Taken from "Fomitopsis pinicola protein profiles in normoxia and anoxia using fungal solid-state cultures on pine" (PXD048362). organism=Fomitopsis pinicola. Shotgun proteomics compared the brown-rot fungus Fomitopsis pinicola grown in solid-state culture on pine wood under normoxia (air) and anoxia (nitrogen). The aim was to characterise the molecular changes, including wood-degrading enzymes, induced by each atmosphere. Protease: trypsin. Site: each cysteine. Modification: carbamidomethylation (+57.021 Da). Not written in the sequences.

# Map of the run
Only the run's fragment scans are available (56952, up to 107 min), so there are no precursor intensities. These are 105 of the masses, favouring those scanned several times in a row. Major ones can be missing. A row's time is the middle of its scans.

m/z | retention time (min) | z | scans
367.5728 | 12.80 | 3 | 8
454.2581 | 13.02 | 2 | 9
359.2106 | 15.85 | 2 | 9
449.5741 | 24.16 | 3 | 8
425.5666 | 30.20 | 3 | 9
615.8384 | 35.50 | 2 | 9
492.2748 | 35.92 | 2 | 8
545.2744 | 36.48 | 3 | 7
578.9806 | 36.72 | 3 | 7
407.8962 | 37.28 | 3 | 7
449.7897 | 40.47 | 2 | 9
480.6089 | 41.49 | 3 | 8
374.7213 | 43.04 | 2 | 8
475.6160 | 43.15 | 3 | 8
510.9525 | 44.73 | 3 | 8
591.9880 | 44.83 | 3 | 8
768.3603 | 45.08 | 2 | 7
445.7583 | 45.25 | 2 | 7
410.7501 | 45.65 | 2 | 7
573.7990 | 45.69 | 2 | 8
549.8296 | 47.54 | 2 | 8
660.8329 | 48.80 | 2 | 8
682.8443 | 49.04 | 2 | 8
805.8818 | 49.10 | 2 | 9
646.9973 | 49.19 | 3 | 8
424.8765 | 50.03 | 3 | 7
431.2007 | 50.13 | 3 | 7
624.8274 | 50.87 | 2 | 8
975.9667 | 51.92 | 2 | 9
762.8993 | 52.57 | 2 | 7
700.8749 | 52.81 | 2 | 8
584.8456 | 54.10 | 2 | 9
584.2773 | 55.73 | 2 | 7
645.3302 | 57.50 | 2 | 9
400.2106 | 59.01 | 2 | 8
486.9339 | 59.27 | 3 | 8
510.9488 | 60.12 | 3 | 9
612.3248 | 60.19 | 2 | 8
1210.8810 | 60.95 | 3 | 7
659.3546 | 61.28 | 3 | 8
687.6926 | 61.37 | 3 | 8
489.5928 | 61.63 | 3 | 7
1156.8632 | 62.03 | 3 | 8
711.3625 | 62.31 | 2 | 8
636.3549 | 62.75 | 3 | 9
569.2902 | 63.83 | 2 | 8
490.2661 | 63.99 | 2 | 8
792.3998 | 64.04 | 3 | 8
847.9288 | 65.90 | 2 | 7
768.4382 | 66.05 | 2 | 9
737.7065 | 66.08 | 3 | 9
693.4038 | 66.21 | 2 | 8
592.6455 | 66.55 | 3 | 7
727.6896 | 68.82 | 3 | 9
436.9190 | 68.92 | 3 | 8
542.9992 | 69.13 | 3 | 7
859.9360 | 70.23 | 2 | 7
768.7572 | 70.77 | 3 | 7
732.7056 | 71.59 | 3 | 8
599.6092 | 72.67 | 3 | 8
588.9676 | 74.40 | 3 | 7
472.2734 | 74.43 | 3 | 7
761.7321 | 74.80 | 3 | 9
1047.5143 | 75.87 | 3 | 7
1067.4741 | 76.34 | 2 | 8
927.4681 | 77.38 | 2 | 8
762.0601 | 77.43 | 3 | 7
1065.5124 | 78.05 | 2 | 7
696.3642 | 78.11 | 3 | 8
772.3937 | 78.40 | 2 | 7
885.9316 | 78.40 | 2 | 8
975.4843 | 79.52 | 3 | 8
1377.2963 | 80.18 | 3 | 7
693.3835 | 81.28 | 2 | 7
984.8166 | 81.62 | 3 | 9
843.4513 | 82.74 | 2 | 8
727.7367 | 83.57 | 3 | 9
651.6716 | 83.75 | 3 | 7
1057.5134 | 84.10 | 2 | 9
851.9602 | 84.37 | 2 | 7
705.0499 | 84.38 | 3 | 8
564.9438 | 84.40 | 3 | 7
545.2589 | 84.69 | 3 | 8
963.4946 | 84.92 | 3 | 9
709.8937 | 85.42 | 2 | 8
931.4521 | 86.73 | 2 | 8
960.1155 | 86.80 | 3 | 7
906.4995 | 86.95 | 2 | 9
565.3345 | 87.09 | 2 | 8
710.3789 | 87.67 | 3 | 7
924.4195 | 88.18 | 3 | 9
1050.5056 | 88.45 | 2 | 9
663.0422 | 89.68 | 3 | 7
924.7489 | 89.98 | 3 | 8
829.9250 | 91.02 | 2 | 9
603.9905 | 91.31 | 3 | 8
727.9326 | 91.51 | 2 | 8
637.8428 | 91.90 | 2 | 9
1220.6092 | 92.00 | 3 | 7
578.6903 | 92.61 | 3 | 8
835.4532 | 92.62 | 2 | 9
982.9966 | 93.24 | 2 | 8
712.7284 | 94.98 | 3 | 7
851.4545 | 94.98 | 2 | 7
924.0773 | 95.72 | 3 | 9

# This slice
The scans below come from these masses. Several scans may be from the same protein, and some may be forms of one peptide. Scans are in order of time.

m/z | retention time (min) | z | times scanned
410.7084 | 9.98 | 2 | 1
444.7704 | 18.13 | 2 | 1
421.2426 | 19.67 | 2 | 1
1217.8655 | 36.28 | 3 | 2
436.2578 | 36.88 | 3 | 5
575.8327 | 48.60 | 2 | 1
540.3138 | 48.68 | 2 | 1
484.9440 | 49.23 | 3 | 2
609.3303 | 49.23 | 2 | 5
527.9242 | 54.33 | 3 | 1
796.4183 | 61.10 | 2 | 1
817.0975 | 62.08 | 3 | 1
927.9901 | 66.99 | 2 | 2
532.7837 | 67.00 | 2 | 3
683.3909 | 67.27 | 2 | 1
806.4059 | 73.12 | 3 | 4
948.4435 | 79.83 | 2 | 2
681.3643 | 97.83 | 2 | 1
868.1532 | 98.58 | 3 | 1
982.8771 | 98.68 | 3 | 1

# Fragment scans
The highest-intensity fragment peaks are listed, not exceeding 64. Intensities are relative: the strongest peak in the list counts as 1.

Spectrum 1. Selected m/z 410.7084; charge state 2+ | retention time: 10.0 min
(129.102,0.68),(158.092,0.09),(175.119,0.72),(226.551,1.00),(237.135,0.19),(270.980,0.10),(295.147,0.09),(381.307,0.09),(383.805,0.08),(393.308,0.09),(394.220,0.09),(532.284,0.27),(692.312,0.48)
Assigned peaks:
y1+ 175.119
y5+ 532.284
y6+ 692.312
y1-NH3+ 158.092
Top candidate: KCAATNR
Match confidence: strong
Protein: 40S ribosomal protein S21 (FOMPIDRAFT_1027030, S8FYR8, Fomitopsis schrenkii)

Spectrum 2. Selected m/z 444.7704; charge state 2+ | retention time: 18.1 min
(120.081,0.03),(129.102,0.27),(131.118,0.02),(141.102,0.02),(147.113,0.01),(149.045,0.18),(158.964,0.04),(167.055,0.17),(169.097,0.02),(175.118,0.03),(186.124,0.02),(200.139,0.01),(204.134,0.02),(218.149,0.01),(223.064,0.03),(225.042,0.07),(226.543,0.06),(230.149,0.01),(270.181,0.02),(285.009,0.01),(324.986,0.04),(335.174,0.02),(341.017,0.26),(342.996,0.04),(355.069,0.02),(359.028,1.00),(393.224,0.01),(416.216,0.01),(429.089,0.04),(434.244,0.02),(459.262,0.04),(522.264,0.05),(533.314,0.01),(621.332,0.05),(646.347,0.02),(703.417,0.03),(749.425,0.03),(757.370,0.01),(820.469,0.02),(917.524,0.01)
Assigned peaks:
y1+ 147.113
y2+ 204.134
y3+ 335.174
y4+ 434.244
y5+ 533.314
y7+ 703.417
b2+ 186.124
y1-H2O+ 129.102
b2-NH3+ 169.097
Top candidate: GKGIVVMGK
Match confidence: strong
Protein: 60S acidic ribosomal protein P0 (FOMPIDRAFT_1025519, S8DY94, Fomitopsis schrenkii)
Probable co-eluting peptide: TKADPAKVEAFR [z=3] - y1+ 175.118, b2+ 230.149, y3+ 393.224, b4+ 416.216, y4+ 522.264, y5+ 621.332, y6+ 749.425, y7+ 820.469, y8+ 917.524

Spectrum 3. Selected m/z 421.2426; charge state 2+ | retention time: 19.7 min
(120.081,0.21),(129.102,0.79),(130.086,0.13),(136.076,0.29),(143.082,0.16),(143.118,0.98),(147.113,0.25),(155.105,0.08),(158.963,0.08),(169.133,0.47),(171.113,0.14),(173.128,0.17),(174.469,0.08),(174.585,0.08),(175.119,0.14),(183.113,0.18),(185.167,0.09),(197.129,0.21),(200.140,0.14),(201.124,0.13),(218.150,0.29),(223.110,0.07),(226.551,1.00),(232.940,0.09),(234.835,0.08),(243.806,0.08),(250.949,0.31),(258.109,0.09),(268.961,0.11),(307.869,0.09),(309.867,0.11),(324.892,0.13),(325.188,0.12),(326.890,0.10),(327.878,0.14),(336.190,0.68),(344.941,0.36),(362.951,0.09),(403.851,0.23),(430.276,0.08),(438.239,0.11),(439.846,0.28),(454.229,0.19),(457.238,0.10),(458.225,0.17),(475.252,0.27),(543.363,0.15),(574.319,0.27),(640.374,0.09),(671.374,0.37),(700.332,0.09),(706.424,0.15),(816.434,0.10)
Assigned peaks:
y1+ 147.113
y2+ 218.150
y4+ 475.252
y5+ 574.319
y6+ 671.374
y6++ 336.190
b2+ 171.113
y1-H2O+ 129.102
y1-NH3+ 130.086
y2-H2O+ 200.140
y2-NH3+ 201.124
y4-H2O+ 457.238
y4-NH3+ 458.225
a2+ 143.118
int PVQ 325.188
int PVQE 454.229
Top candidate: GLPVQEAK
Match confidence: very strong
Protein: leucine--tRNA ligase (FOMPIDRAFT_1054942, S8EYC5, Fomitopsis schrenkii)

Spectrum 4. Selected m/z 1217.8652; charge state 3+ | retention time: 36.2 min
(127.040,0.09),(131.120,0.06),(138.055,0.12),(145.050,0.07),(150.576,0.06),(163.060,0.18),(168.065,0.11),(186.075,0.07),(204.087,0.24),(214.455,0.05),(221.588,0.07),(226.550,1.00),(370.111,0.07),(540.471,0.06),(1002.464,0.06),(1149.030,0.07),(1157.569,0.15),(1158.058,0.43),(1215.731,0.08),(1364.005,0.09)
Assigned peaks: none
Top candidate: unknown

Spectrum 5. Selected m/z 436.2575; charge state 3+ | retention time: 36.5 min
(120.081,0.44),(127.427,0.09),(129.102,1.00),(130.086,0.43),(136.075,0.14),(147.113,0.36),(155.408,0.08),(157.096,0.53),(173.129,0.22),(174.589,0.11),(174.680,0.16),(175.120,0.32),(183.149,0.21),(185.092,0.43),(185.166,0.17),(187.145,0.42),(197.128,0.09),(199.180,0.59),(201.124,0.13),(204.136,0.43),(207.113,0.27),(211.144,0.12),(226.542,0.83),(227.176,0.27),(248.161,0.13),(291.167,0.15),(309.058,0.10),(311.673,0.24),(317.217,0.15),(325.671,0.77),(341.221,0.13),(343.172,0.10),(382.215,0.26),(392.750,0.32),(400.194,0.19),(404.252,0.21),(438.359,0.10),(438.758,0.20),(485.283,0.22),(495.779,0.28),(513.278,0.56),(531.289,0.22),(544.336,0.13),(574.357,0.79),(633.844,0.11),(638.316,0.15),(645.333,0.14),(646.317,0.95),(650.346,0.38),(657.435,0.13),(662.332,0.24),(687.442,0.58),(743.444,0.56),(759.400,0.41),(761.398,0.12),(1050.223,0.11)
Assigned peaks:
y1+ 147.113
y2+ 204.136
y3+ 317.217
y5+ 544.336
y6+ 657.435
b3+ 343.172
b4+ 400.194
b5+ 513.278
b6+ 650.346
b6++ 325.671
b7++ 382.215
b8++ 438.758
b9++ 495.779
y1-H2O+ 129.102
y1-NH3+ 130.086
a5+ 485.283
int ILN 341.221
Top candidate: RADGIHILNIGK
Match confidence: moderate
Alternatives: RADGIHIINIGK, very weak
I/L variants: identical fragment masses.
Protein: Small ribosomal subunit protein uS2 (RPS0, S8FGR9, Fomitopsis schrenkii)
Probable co-eluting peptide: SPIAVLGSK [z=2] - b2+ 185.092, y3+ 291.167, y4+ 404.252, y6+ 574.357, y7+ 687.442

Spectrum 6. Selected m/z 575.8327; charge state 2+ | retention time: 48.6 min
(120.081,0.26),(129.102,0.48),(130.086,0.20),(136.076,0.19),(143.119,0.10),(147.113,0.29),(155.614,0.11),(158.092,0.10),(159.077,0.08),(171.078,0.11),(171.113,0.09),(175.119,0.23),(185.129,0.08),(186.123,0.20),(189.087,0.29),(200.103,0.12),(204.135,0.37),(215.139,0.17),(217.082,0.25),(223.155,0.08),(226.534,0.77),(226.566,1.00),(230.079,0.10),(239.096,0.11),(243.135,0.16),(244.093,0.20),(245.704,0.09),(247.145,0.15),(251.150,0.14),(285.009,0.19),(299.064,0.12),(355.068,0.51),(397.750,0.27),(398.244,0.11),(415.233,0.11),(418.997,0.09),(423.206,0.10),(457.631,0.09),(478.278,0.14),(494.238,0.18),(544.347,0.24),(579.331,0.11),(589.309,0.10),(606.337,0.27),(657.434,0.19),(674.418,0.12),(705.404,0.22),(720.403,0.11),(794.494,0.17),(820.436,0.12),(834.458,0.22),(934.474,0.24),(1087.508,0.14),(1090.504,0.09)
Assigned peaks:
y1+ 147.113
y2+ 204.135
y5+ 544.347
y6+ 657.434
y7+ 794.494
y7++ 397.750
b3+ 244.093
b5+ 494.238
b7+ 720.403
b8+ 834.458
y1-H2O+ 129.102
y1-NH3+ 130.086
y2-H2O+ 186.123
b6-H2O+ 589.309
a2+ 159.077
int LNIG 398.244
int HILN 478.278
Top candidate: ADGIHILNIGK
Match confidence: moderate
Alternatives: ADGIHIINIGK, very weak
I/L variants: identical fragment masses.
Protein: Small ribosomal subunit protein uS2 (RPS0, S8FGR9, Fomitopsis schrenkii)

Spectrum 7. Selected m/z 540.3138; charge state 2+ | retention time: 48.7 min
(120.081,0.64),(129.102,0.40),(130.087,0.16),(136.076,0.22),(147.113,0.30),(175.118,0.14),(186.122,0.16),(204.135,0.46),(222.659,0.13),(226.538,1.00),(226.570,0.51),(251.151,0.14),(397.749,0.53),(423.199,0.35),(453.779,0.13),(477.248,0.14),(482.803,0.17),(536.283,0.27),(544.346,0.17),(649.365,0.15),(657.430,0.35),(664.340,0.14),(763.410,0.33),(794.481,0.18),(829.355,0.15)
Assigned peaks:
y1+ 147.113
y2+ 204.135
y5+ 544.346
y6+ 657.430
y7++ 397.749
y9++ 482.803
b4+ 423.199
b5+ 536.283
b6+ 649.365
b7+ 763.410
y1-H2O+ 129.102
y1-NH3+ 130.087
y2-H2O+ 186.122
int IH 251.151
Top candidate: DGIHIINIGK
Match confidence: weak
Alternatives: DGIHILNIGK, weak
I/L variants: identical fragment masses.
Protein: Small ribosomal subunit protein uS2 (RPS0, S8FGR9, Fomitopsis schrenkii)

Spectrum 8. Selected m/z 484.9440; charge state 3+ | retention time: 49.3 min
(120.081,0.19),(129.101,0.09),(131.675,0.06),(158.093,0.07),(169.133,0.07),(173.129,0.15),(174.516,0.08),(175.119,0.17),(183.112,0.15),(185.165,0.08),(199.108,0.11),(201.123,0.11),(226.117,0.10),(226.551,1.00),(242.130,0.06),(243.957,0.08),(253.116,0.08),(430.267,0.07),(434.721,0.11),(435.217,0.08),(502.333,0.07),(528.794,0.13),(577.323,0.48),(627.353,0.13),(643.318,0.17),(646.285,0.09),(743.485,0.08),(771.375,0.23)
Assigned peaks:
y1+ 175.119
y9++ 528.794
y10++ 577.323
b2+ 201.123
y1-NH3+ 158.093
b2-H2O+ 183.112
a2+ 173.129
Top candidate: VTVPTILEGDRPR
Match confidence: strong
Protein: trans-L-3-hydroxyproline dehydratase (FOMPIDRAFT_1163564, S8E3X0, Fomitopsis schrenkii)

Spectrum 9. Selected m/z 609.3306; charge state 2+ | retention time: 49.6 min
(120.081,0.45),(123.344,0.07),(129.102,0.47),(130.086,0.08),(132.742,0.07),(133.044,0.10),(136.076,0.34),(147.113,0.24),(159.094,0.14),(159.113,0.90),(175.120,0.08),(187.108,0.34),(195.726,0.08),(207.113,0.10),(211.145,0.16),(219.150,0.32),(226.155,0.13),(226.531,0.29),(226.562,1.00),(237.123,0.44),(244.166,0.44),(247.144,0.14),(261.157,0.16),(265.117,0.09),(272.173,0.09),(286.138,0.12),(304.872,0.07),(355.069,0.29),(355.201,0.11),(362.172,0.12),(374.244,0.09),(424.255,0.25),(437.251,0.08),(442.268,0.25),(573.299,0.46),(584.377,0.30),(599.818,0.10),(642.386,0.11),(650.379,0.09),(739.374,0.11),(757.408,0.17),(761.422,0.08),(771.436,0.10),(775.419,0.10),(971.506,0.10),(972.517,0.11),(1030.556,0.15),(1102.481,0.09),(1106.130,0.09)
Assigned peaks:
y1+ 147.113
y2+ 261.157
y5+ 573.299
y7+ 757.408
y9+ 971.506
b2+ 247.144
b3+ 362.172
y1-H2O+ 129.102
y1-NH3+ 130.086
a2+ 219.150
int DVA 286.138
immonium F 120.081
y9+ isotope 972.517
Top candidate: FVDVAIPTNNK
Match confidence: very strong
Protein: Small ribosomal subunit protein uS2 (RPS0, S8FGR9, Fomitopsis schrenkii)

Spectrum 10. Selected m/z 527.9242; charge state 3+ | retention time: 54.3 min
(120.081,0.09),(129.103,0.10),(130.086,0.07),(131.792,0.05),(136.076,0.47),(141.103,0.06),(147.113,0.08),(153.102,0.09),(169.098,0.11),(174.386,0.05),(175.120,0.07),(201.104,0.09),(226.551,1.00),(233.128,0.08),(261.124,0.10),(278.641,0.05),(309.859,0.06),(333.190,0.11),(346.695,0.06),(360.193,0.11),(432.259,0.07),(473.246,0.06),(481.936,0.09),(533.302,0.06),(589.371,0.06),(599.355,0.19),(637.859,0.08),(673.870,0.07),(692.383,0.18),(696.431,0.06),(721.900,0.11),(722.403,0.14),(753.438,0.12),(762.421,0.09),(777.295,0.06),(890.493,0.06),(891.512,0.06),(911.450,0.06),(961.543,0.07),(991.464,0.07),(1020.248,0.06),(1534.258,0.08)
Assigned peaks:
y1+ 147.113
y2+ 333.190
y3+ 432.259
y5+ 692.383
y5++ 346.695
b6+ 777.295
y1-H2O+ 129.103
y1-NH3+ 130.086
int PYV 360.193
immonium Y 136.076
Top candidate: NCDKQMLPYVWK
Match confidence: strong
Protein: Small ribosomal subunit protein uS2 (RPS0, S8FGR9, Fomitopsis schrenkii)

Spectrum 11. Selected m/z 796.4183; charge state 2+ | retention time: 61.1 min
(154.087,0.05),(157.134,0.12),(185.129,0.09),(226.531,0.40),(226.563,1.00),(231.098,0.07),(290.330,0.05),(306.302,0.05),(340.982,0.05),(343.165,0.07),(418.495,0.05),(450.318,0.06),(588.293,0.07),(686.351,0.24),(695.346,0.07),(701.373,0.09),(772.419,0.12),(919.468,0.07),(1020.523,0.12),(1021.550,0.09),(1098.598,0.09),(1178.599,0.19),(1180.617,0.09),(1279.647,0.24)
Assigned peaks:
y5+ 588.293
y6+ 701.373
y7+ 772.419
y8+ 919.468
y9+ 1020.523
y11+ 1178.599
y12+ 1279.647
b2+ 185.129
y13-H2O++ 695.346
a2+ 157.134
Top candidate: ALQTGTTFALCGPVR
Match confidence: very strong
Protein: 40S ribosomal protein S21 (FOMPIDRAFT_1027030, S8FYR8, Fomitopsis schrenkii)

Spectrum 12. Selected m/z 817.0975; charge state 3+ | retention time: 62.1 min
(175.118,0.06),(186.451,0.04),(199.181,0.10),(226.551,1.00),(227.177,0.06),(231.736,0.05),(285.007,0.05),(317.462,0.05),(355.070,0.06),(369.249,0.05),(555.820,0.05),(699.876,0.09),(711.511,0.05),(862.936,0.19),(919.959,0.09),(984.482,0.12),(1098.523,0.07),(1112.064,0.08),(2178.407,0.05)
Assigned peaks:
y1+ 175.118
y12++ 699.876
y15++ 862.936
y16++ 919.959
y17++ 984.482
y20++ 1112.064
b2+ 227.177
b4+ 369.249
a2+ 199.181
Top candidate: IIAAIENPNDVCVISARPFGHR
Match confidence: strong
Protein: Small ribosomal subunit protein uS2 (RPS0, S8FGR9, Fomitopsis schrenkii)

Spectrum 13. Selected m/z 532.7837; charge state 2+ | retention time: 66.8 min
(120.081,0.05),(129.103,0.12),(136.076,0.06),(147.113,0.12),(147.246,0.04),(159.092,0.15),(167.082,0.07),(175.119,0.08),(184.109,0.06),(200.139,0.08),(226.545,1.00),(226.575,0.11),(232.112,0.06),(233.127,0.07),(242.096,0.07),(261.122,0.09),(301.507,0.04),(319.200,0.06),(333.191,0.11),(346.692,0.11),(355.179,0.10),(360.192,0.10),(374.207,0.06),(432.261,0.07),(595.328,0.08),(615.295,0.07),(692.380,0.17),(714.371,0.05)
Compared with scan 10, this peptide measures about 517.20 Da lighter. Shared peaks include scan 10's y1+, y2+, y3+, y5+ and y5++.
Assigned peaks:
y1+ 147.113
y2+ 333.191
y3+ 432.261
y4+ 595.328
y5+ 692.380
y5++ 346.692
y1-H2O+ 129.103
b2-H2O+ 242.096
b3-H2O+ 355.179
b5-H2O+ 615.295
b6-H2O+ 714.371
a2+ 232.112
int PYV 360.192
int LPY 374.207
immonium Y 136.076
immonium W 159.092
Top candidate: QMLPYVWK
Match confidence: very strong
Protein: Small ribosomal subunit protein uS2 (RPS0, S8FGR9, Fomitopsis schrenkii)

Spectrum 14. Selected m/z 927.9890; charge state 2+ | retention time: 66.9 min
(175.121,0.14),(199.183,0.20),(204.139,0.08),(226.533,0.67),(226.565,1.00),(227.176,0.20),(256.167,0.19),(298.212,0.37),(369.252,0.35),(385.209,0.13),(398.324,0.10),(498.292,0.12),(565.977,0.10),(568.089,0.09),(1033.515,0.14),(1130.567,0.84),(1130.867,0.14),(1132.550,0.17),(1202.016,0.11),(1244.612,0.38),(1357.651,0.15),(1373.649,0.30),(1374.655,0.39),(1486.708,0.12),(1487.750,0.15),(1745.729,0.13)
Relative to scan 12, this peptide measures about 594.31 Da lighter. Recurring here: scan 12's b2+, b4+ and y1+.
Assigned peaks:
y1+ 175.121
y9+ 1033.515
y10+ 1130.567
y11+ 1244.612
y12+ 1373.649
b2+ 227.176
b3+ 298.212
b4+ 369.252
a2+ 199.183
int IAA 256.167
int AAIE 385.209
y12+ isotope 1374.655
Top candidate: IIAAIENPNDVCVISAR
Match confidence: very strong
Protein: Small ribosomal subunit protein uS2 (RPS0, S8FGR9, Fomitopsis schrenkii)

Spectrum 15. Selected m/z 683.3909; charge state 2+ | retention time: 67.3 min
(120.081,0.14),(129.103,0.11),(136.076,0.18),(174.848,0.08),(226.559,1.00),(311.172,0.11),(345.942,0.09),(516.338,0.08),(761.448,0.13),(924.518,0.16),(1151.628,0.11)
Assigned peaks:
y7+ 761.448
y8+ 924.518
y10+ 1151.628
b3-H2O+ 311.172
immonium Y 136.076
Top candidate: ITNLYLTATSLR
Match confidence: strong
Protein: SPX-domain-containing protein (DAEQUDRAFT_730933, A0A165MMQ1, Daedalea quercina)

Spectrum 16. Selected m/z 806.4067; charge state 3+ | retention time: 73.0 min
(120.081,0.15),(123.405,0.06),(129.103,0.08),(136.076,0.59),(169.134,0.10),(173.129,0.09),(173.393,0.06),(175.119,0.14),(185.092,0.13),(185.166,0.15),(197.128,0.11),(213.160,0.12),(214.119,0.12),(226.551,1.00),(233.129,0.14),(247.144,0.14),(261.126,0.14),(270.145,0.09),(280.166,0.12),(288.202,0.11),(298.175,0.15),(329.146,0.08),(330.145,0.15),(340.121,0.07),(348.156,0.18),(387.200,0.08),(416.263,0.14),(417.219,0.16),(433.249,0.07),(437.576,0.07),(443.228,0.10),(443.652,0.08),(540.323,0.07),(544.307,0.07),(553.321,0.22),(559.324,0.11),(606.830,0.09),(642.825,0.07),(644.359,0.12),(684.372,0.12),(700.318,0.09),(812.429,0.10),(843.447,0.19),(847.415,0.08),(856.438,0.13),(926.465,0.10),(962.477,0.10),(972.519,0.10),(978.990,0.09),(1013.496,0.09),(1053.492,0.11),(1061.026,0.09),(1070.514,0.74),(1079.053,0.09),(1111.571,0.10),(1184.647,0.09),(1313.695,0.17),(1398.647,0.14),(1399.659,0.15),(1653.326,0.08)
Assigned peaks:
y1+ 175.119
y2+ 288.202
y3+ 416.263
y4+ 553.321
y5+ 684.372
y6+ 812.429
y7+ 926.465
y8+ 1013.496
y9+ 1070.514
y12+ 1398.647
y17++ 978.990
y19++ 1079.053
b2+ 261.126
b3+ 348.156
y9-NH3+ 1053.492
y15-NH3++ 847.415
b3-H2O+ 330.145
b4-H2O+ 443.228
a2+ 233.129
int PS 185.092
int VN 214.119
int FV 247.144
int PSI-H2O 280.166
int PSI 298.175
int NVD 329.146
immonium F 120.081
immonium Y 136.076
y12+ isotope 1399.659
Top candidate: YPSIFVVNVDNVGSNQMHQIR
Match confidence: very strong
Protein: 60S acidic ribosomal protein P0 (FOMPIDRAFT_1025519, S8DY94, Fomitopsis schrenkii)

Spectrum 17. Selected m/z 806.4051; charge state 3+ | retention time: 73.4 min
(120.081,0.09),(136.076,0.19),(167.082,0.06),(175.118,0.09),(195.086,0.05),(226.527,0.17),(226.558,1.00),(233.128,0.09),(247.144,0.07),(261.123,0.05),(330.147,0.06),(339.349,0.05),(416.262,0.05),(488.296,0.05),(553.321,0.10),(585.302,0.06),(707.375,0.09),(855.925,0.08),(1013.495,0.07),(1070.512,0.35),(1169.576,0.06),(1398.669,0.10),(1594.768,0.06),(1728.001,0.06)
The same precursor as scan 16 and at about the same time. Recurring here: that scan's b2+, y1+, y3+, y4+, y8+, y9+ and y12+.
Assigned peaks:
y1+ 175.118
y3+ 416.262
y4+ 553.321
y8+ 1013.495
y9+ 1070.512
y10+ 1169.576
y10++ 585.302
y12+ 1398.669
y15++ 855.925
b2+ 261.123
b6+ 707.375
y14-NH3+ 1594.768
b3-H2O+ 330.147
a2+ 233.128
int FV 247.144
immonium F 120.081
immonium Y 136.076
Top candidate: YPSIFVVNVDNVGSNQMHQIR
Match confidence: strong
Protein: 60S acidic ribosomal protein P0 (FOMPIDRAFT_1025519, S8DY94, Fomitopsis schrenkii)

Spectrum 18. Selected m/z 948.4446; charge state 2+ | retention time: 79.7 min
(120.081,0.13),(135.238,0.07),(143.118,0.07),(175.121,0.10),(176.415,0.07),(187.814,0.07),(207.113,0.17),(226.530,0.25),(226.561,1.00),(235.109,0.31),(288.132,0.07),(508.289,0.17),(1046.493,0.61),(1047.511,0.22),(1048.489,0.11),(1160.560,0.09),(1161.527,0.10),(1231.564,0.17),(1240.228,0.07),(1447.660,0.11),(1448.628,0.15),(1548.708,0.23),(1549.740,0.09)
Assigned peaks:
y1+ 175.121
y4+ 508.289
y8+ 1046.493
y9+ 1160.560
y10+ 1231.564
y12+ 1447.660
y13+ 1548.708
b2+ 235.109
a2+ 207.113
immonium F 120.081
Top candidate: SFITTDANPYYDSFVR
Match confidence: very strong
Protein: leucine--tRNA ligase (FOMPIDRAFT_1054942, S8EYC5, Fomitopsis schrenkii)

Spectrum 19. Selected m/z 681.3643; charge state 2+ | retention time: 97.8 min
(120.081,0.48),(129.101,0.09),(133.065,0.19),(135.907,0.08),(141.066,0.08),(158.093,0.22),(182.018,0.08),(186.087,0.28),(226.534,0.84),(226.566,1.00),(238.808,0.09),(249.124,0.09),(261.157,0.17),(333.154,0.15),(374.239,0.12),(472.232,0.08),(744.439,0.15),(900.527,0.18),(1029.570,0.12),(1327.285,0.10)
Assigned peaks:
y2+ 261.157
y3+ 374.239
y6+ 744.439
y8+ 900.527
y9+ 1029.570
b2+ 186.087
b3+ 333.154
y1-H2O+ 129.101
a2+ 158.093
immonium F 120.081
Top candidate: NAFEGVLAWLNK
Match confidence: very strong
Protein: leucine--tRNA ligase (FOMPIDRAFT_1054942, S8EYC5, Fomitopsis schrenkii)

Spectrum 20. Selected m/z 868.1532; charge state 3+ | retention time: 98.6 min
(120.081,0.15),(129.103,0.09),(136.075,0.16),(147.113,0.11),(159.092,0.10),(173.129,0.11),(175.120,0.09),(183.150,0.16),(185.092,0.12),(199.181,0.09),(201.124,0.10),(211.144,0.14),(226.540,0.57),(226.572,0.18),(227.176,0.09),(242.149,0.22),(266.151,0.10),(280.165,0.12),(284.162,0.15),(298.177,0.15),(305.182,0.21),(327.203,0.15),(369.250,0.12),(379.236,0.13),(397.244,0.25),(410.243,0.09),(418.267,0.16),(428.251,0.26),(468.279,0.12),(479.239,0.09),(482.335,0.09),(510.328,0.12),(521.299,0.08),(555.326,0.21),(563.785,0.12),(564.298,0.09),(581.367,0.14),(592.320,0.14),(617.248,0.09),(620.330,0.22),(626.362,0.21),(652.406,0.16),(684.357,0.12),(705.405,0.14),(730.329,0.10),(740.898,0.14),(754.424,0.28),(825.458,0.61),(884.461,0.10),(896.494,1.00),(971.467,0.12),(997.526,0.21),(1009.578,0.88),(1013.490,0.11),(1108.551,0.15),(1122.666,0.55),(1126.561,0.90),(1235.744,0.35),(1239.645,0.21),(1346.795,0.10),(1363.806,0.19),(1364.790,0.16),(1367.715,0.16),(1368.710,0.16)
Assigned peaks:
y1+ 147.113
y3+ 305.182
y4+ 418.267
y5+ 555.326
y6+ 626.362
y7+ 754.424
y8+ 825.458
y9+ 896.494
y10+ 1009.578
y11+ 1122.666
y12+ 1235.744
y13+ 1363.806
b2+ 211.144
b3+ 298.177
b4+ 397.244
b5+ 510.328
b6+ 581.367
b7+ 652.406
b10+ 997.526
b11+ 1126.561
b12+ 1239.645
b13+ 1367.715
y1-H2O+ 129.103
y4-NH3++ 201.124
b3-H2O+ 280.165
b4-H2O+ 379.236
b11-H2O+ 1108.551
a2+ 183.150
a4+ 369.250
a5+ 482.335
int PS 185.092
int LL-CO 199.181
int LL 227.176
int IQ 242.149
int PSV-H2O 266.151
int PSV 284.162
int PSVLA 468.279
b13+ isotope 1368.710
Top candidate: LPSVLAATDEEIQLLLAAQAHIGTK
Match confidence: moderate
Alternatives: PLSVLAATDEEIQLLLAAQAHIGTK, very weak
Two adjacent residues could be the other way round.
Protein: Small ribosomal subunit protein uS2 (RPS0, S8FGR9, Fomitopsis schrenkii), if the peptide is right

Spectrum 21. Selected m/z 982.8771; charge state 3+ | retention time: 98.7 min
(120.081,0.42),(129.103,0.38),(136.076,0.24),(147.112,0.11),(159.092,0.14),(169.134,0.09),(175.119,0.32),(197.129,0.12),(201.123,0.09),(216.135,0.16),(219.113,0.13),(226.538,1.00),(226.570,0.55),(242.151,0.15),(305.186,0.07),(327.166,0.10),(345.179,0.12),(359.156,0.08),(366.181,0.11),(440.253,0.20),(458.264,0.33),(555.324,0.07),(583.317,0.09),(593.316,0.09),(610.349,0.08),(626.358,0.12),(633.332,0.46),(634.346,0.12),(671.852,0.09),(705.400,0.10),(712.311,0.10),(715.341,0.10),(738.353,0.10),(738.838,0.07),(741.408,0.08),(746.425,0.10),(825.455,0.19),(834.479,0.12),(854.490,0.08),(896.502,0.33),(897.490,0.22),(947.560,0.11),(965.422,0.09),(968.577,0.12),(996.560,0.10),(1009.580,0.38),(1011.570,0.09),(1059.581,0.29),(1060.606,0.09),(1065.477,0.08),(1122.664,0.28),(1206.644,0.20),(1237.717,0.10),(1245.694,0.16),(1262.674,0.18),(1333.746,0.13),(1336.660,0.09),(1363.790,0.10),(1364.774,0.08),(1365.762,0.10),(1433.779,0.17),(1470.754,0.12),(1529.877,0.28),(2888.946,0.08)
Assigned peaks:
y1+ 147.112
y3+ 305.186
y6+ 626.358
y8+ 825.455
y9+ 896.502
y10+ 1009.580
y11+ 1122.664
y13+ 1363.790
y26++ 1365.762
b3+ 345.179
b4+ 458.264
b5+ 555.324
b7+ 741.408
b8+ 854.490
b10+ 996.560
b14+ 1470.754
y1-H2O+ 129.103
y4-NH3++ 201.123
b3-H2O+ 327.166
b4-H2O+ 440.253
a10+ 968.577
int AATD 359.156
Top candidate: [+42.0106]-SSKLPSVLAATDEEIQLLLAAQAHIGTK
Match confidence: very strong
Protein: Small ribosomal subunit protein uS2 (RPS0, S8FGR9, Fomitopsis schrenkii)

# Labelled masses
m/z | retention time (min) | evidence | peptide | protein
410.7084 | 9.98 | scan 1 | KCAATNR | 40S ribosomal protein S21 (S8FYR8)
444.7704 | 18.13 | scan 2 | GKGIVVMGK | 60S acidic ribosomal protein P0 (S8DY94)
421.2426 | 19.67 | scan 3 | GLPVQEAK | leucine--tRNA ligase (S8EYC5)
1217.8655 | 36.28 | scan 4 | no label | -
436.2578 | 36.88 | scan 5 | RADGIHILNIGK (I or L uncertain) | RPS0
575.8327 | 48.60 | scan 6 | ADGIHILNIGK (I or L uncertain) | RPS0
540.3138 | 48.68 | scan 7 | DGIHIINIGK (I or L uncertain) | RPS0
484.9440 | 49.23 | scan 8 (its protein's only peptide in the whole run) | VTVPTILEGDRPR | trans-L-3-hydroxyproline dehydratase (S8E3X0) (rests on one peptide)
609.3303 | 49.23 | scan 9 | FVDVAIPTNNK | RPS0
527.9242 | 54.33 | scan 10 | NCDKQMLPYVWK | RPS0
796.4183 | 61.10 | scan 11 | ALQTGTTFALCGPVR | 40S ribosomal protein S21 (S8FYR8)
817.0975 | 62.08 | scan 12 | IIAAIENPNDVCVISARPFGHR | RPS0
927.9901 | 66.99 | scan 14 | IIAAIENPNDVCVISAR | RPS0
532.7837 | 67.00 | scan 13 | QMLPYVWK | RPS0
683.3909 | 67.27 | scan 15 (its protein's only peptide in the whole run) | ITNLYLTATSLR | SPX-domain-containing protein (A0A165MMQ1) (rests on one peptide)
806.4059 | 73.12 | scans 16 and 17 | YPSIFVVNVDNVGSNQMHQIR | 60S acidic ribosomal protein P0 (S8DY94)
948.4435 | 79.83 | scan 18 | SFITTDANPYYDSFVR | leucine--tRNA ligase (S8EYC5)
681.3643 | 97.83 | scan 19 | NAFEGVLAWLNK | leucine--tRNA ligase (S8EYC5)
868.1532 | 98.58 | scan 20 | LPSVLAATDEEIQLLLAAQAHIGTK (uncertain) | RPS0, if the peptide is right
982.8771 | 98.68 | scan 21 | [+42.0106]-SSKLPSVLAATDEEIQLLLAAQAHIGTK | RPS0

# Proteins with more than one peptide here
- Scans 1 and 11: 2 peptides of 40S ribosomal protein S21 (FOMPIDRAFT_1027030, S8FYR8, Fomitopsis schrenkii). These scans cover residues 16-22 and 45-59 of its 86 residues.
- Scans 2, 16 and 17: 2 peptides of 60S acidic ribosomal protein P0 (FOMPIDRAFT_1025519, S8DY94, Fomitopsis schrenkii). These scans cover residues 22-42 and 47-55 of its 315 residues.
- Scans 3, 18 and 19: 3 peptides of leucine--tRNA ligase (FOMPIDRAFT_1054942, S8EYC5, Fomitopsis schrenkii). These scans cover residues 220-235, 500-507 and 575-586 of its 1083 residues.
- Scans 5, 6, 7, 9, 10, 12, 13, 14 and 21: 9 peptides of Small ribosomal subunit protein uS2 (RPS0, S8FGR9, Fomitopsis schrenkii). These scans cover residues 2-41, 43-54, 65-86 and 157-167 of its 298 residues. Scan 20 may belong here too.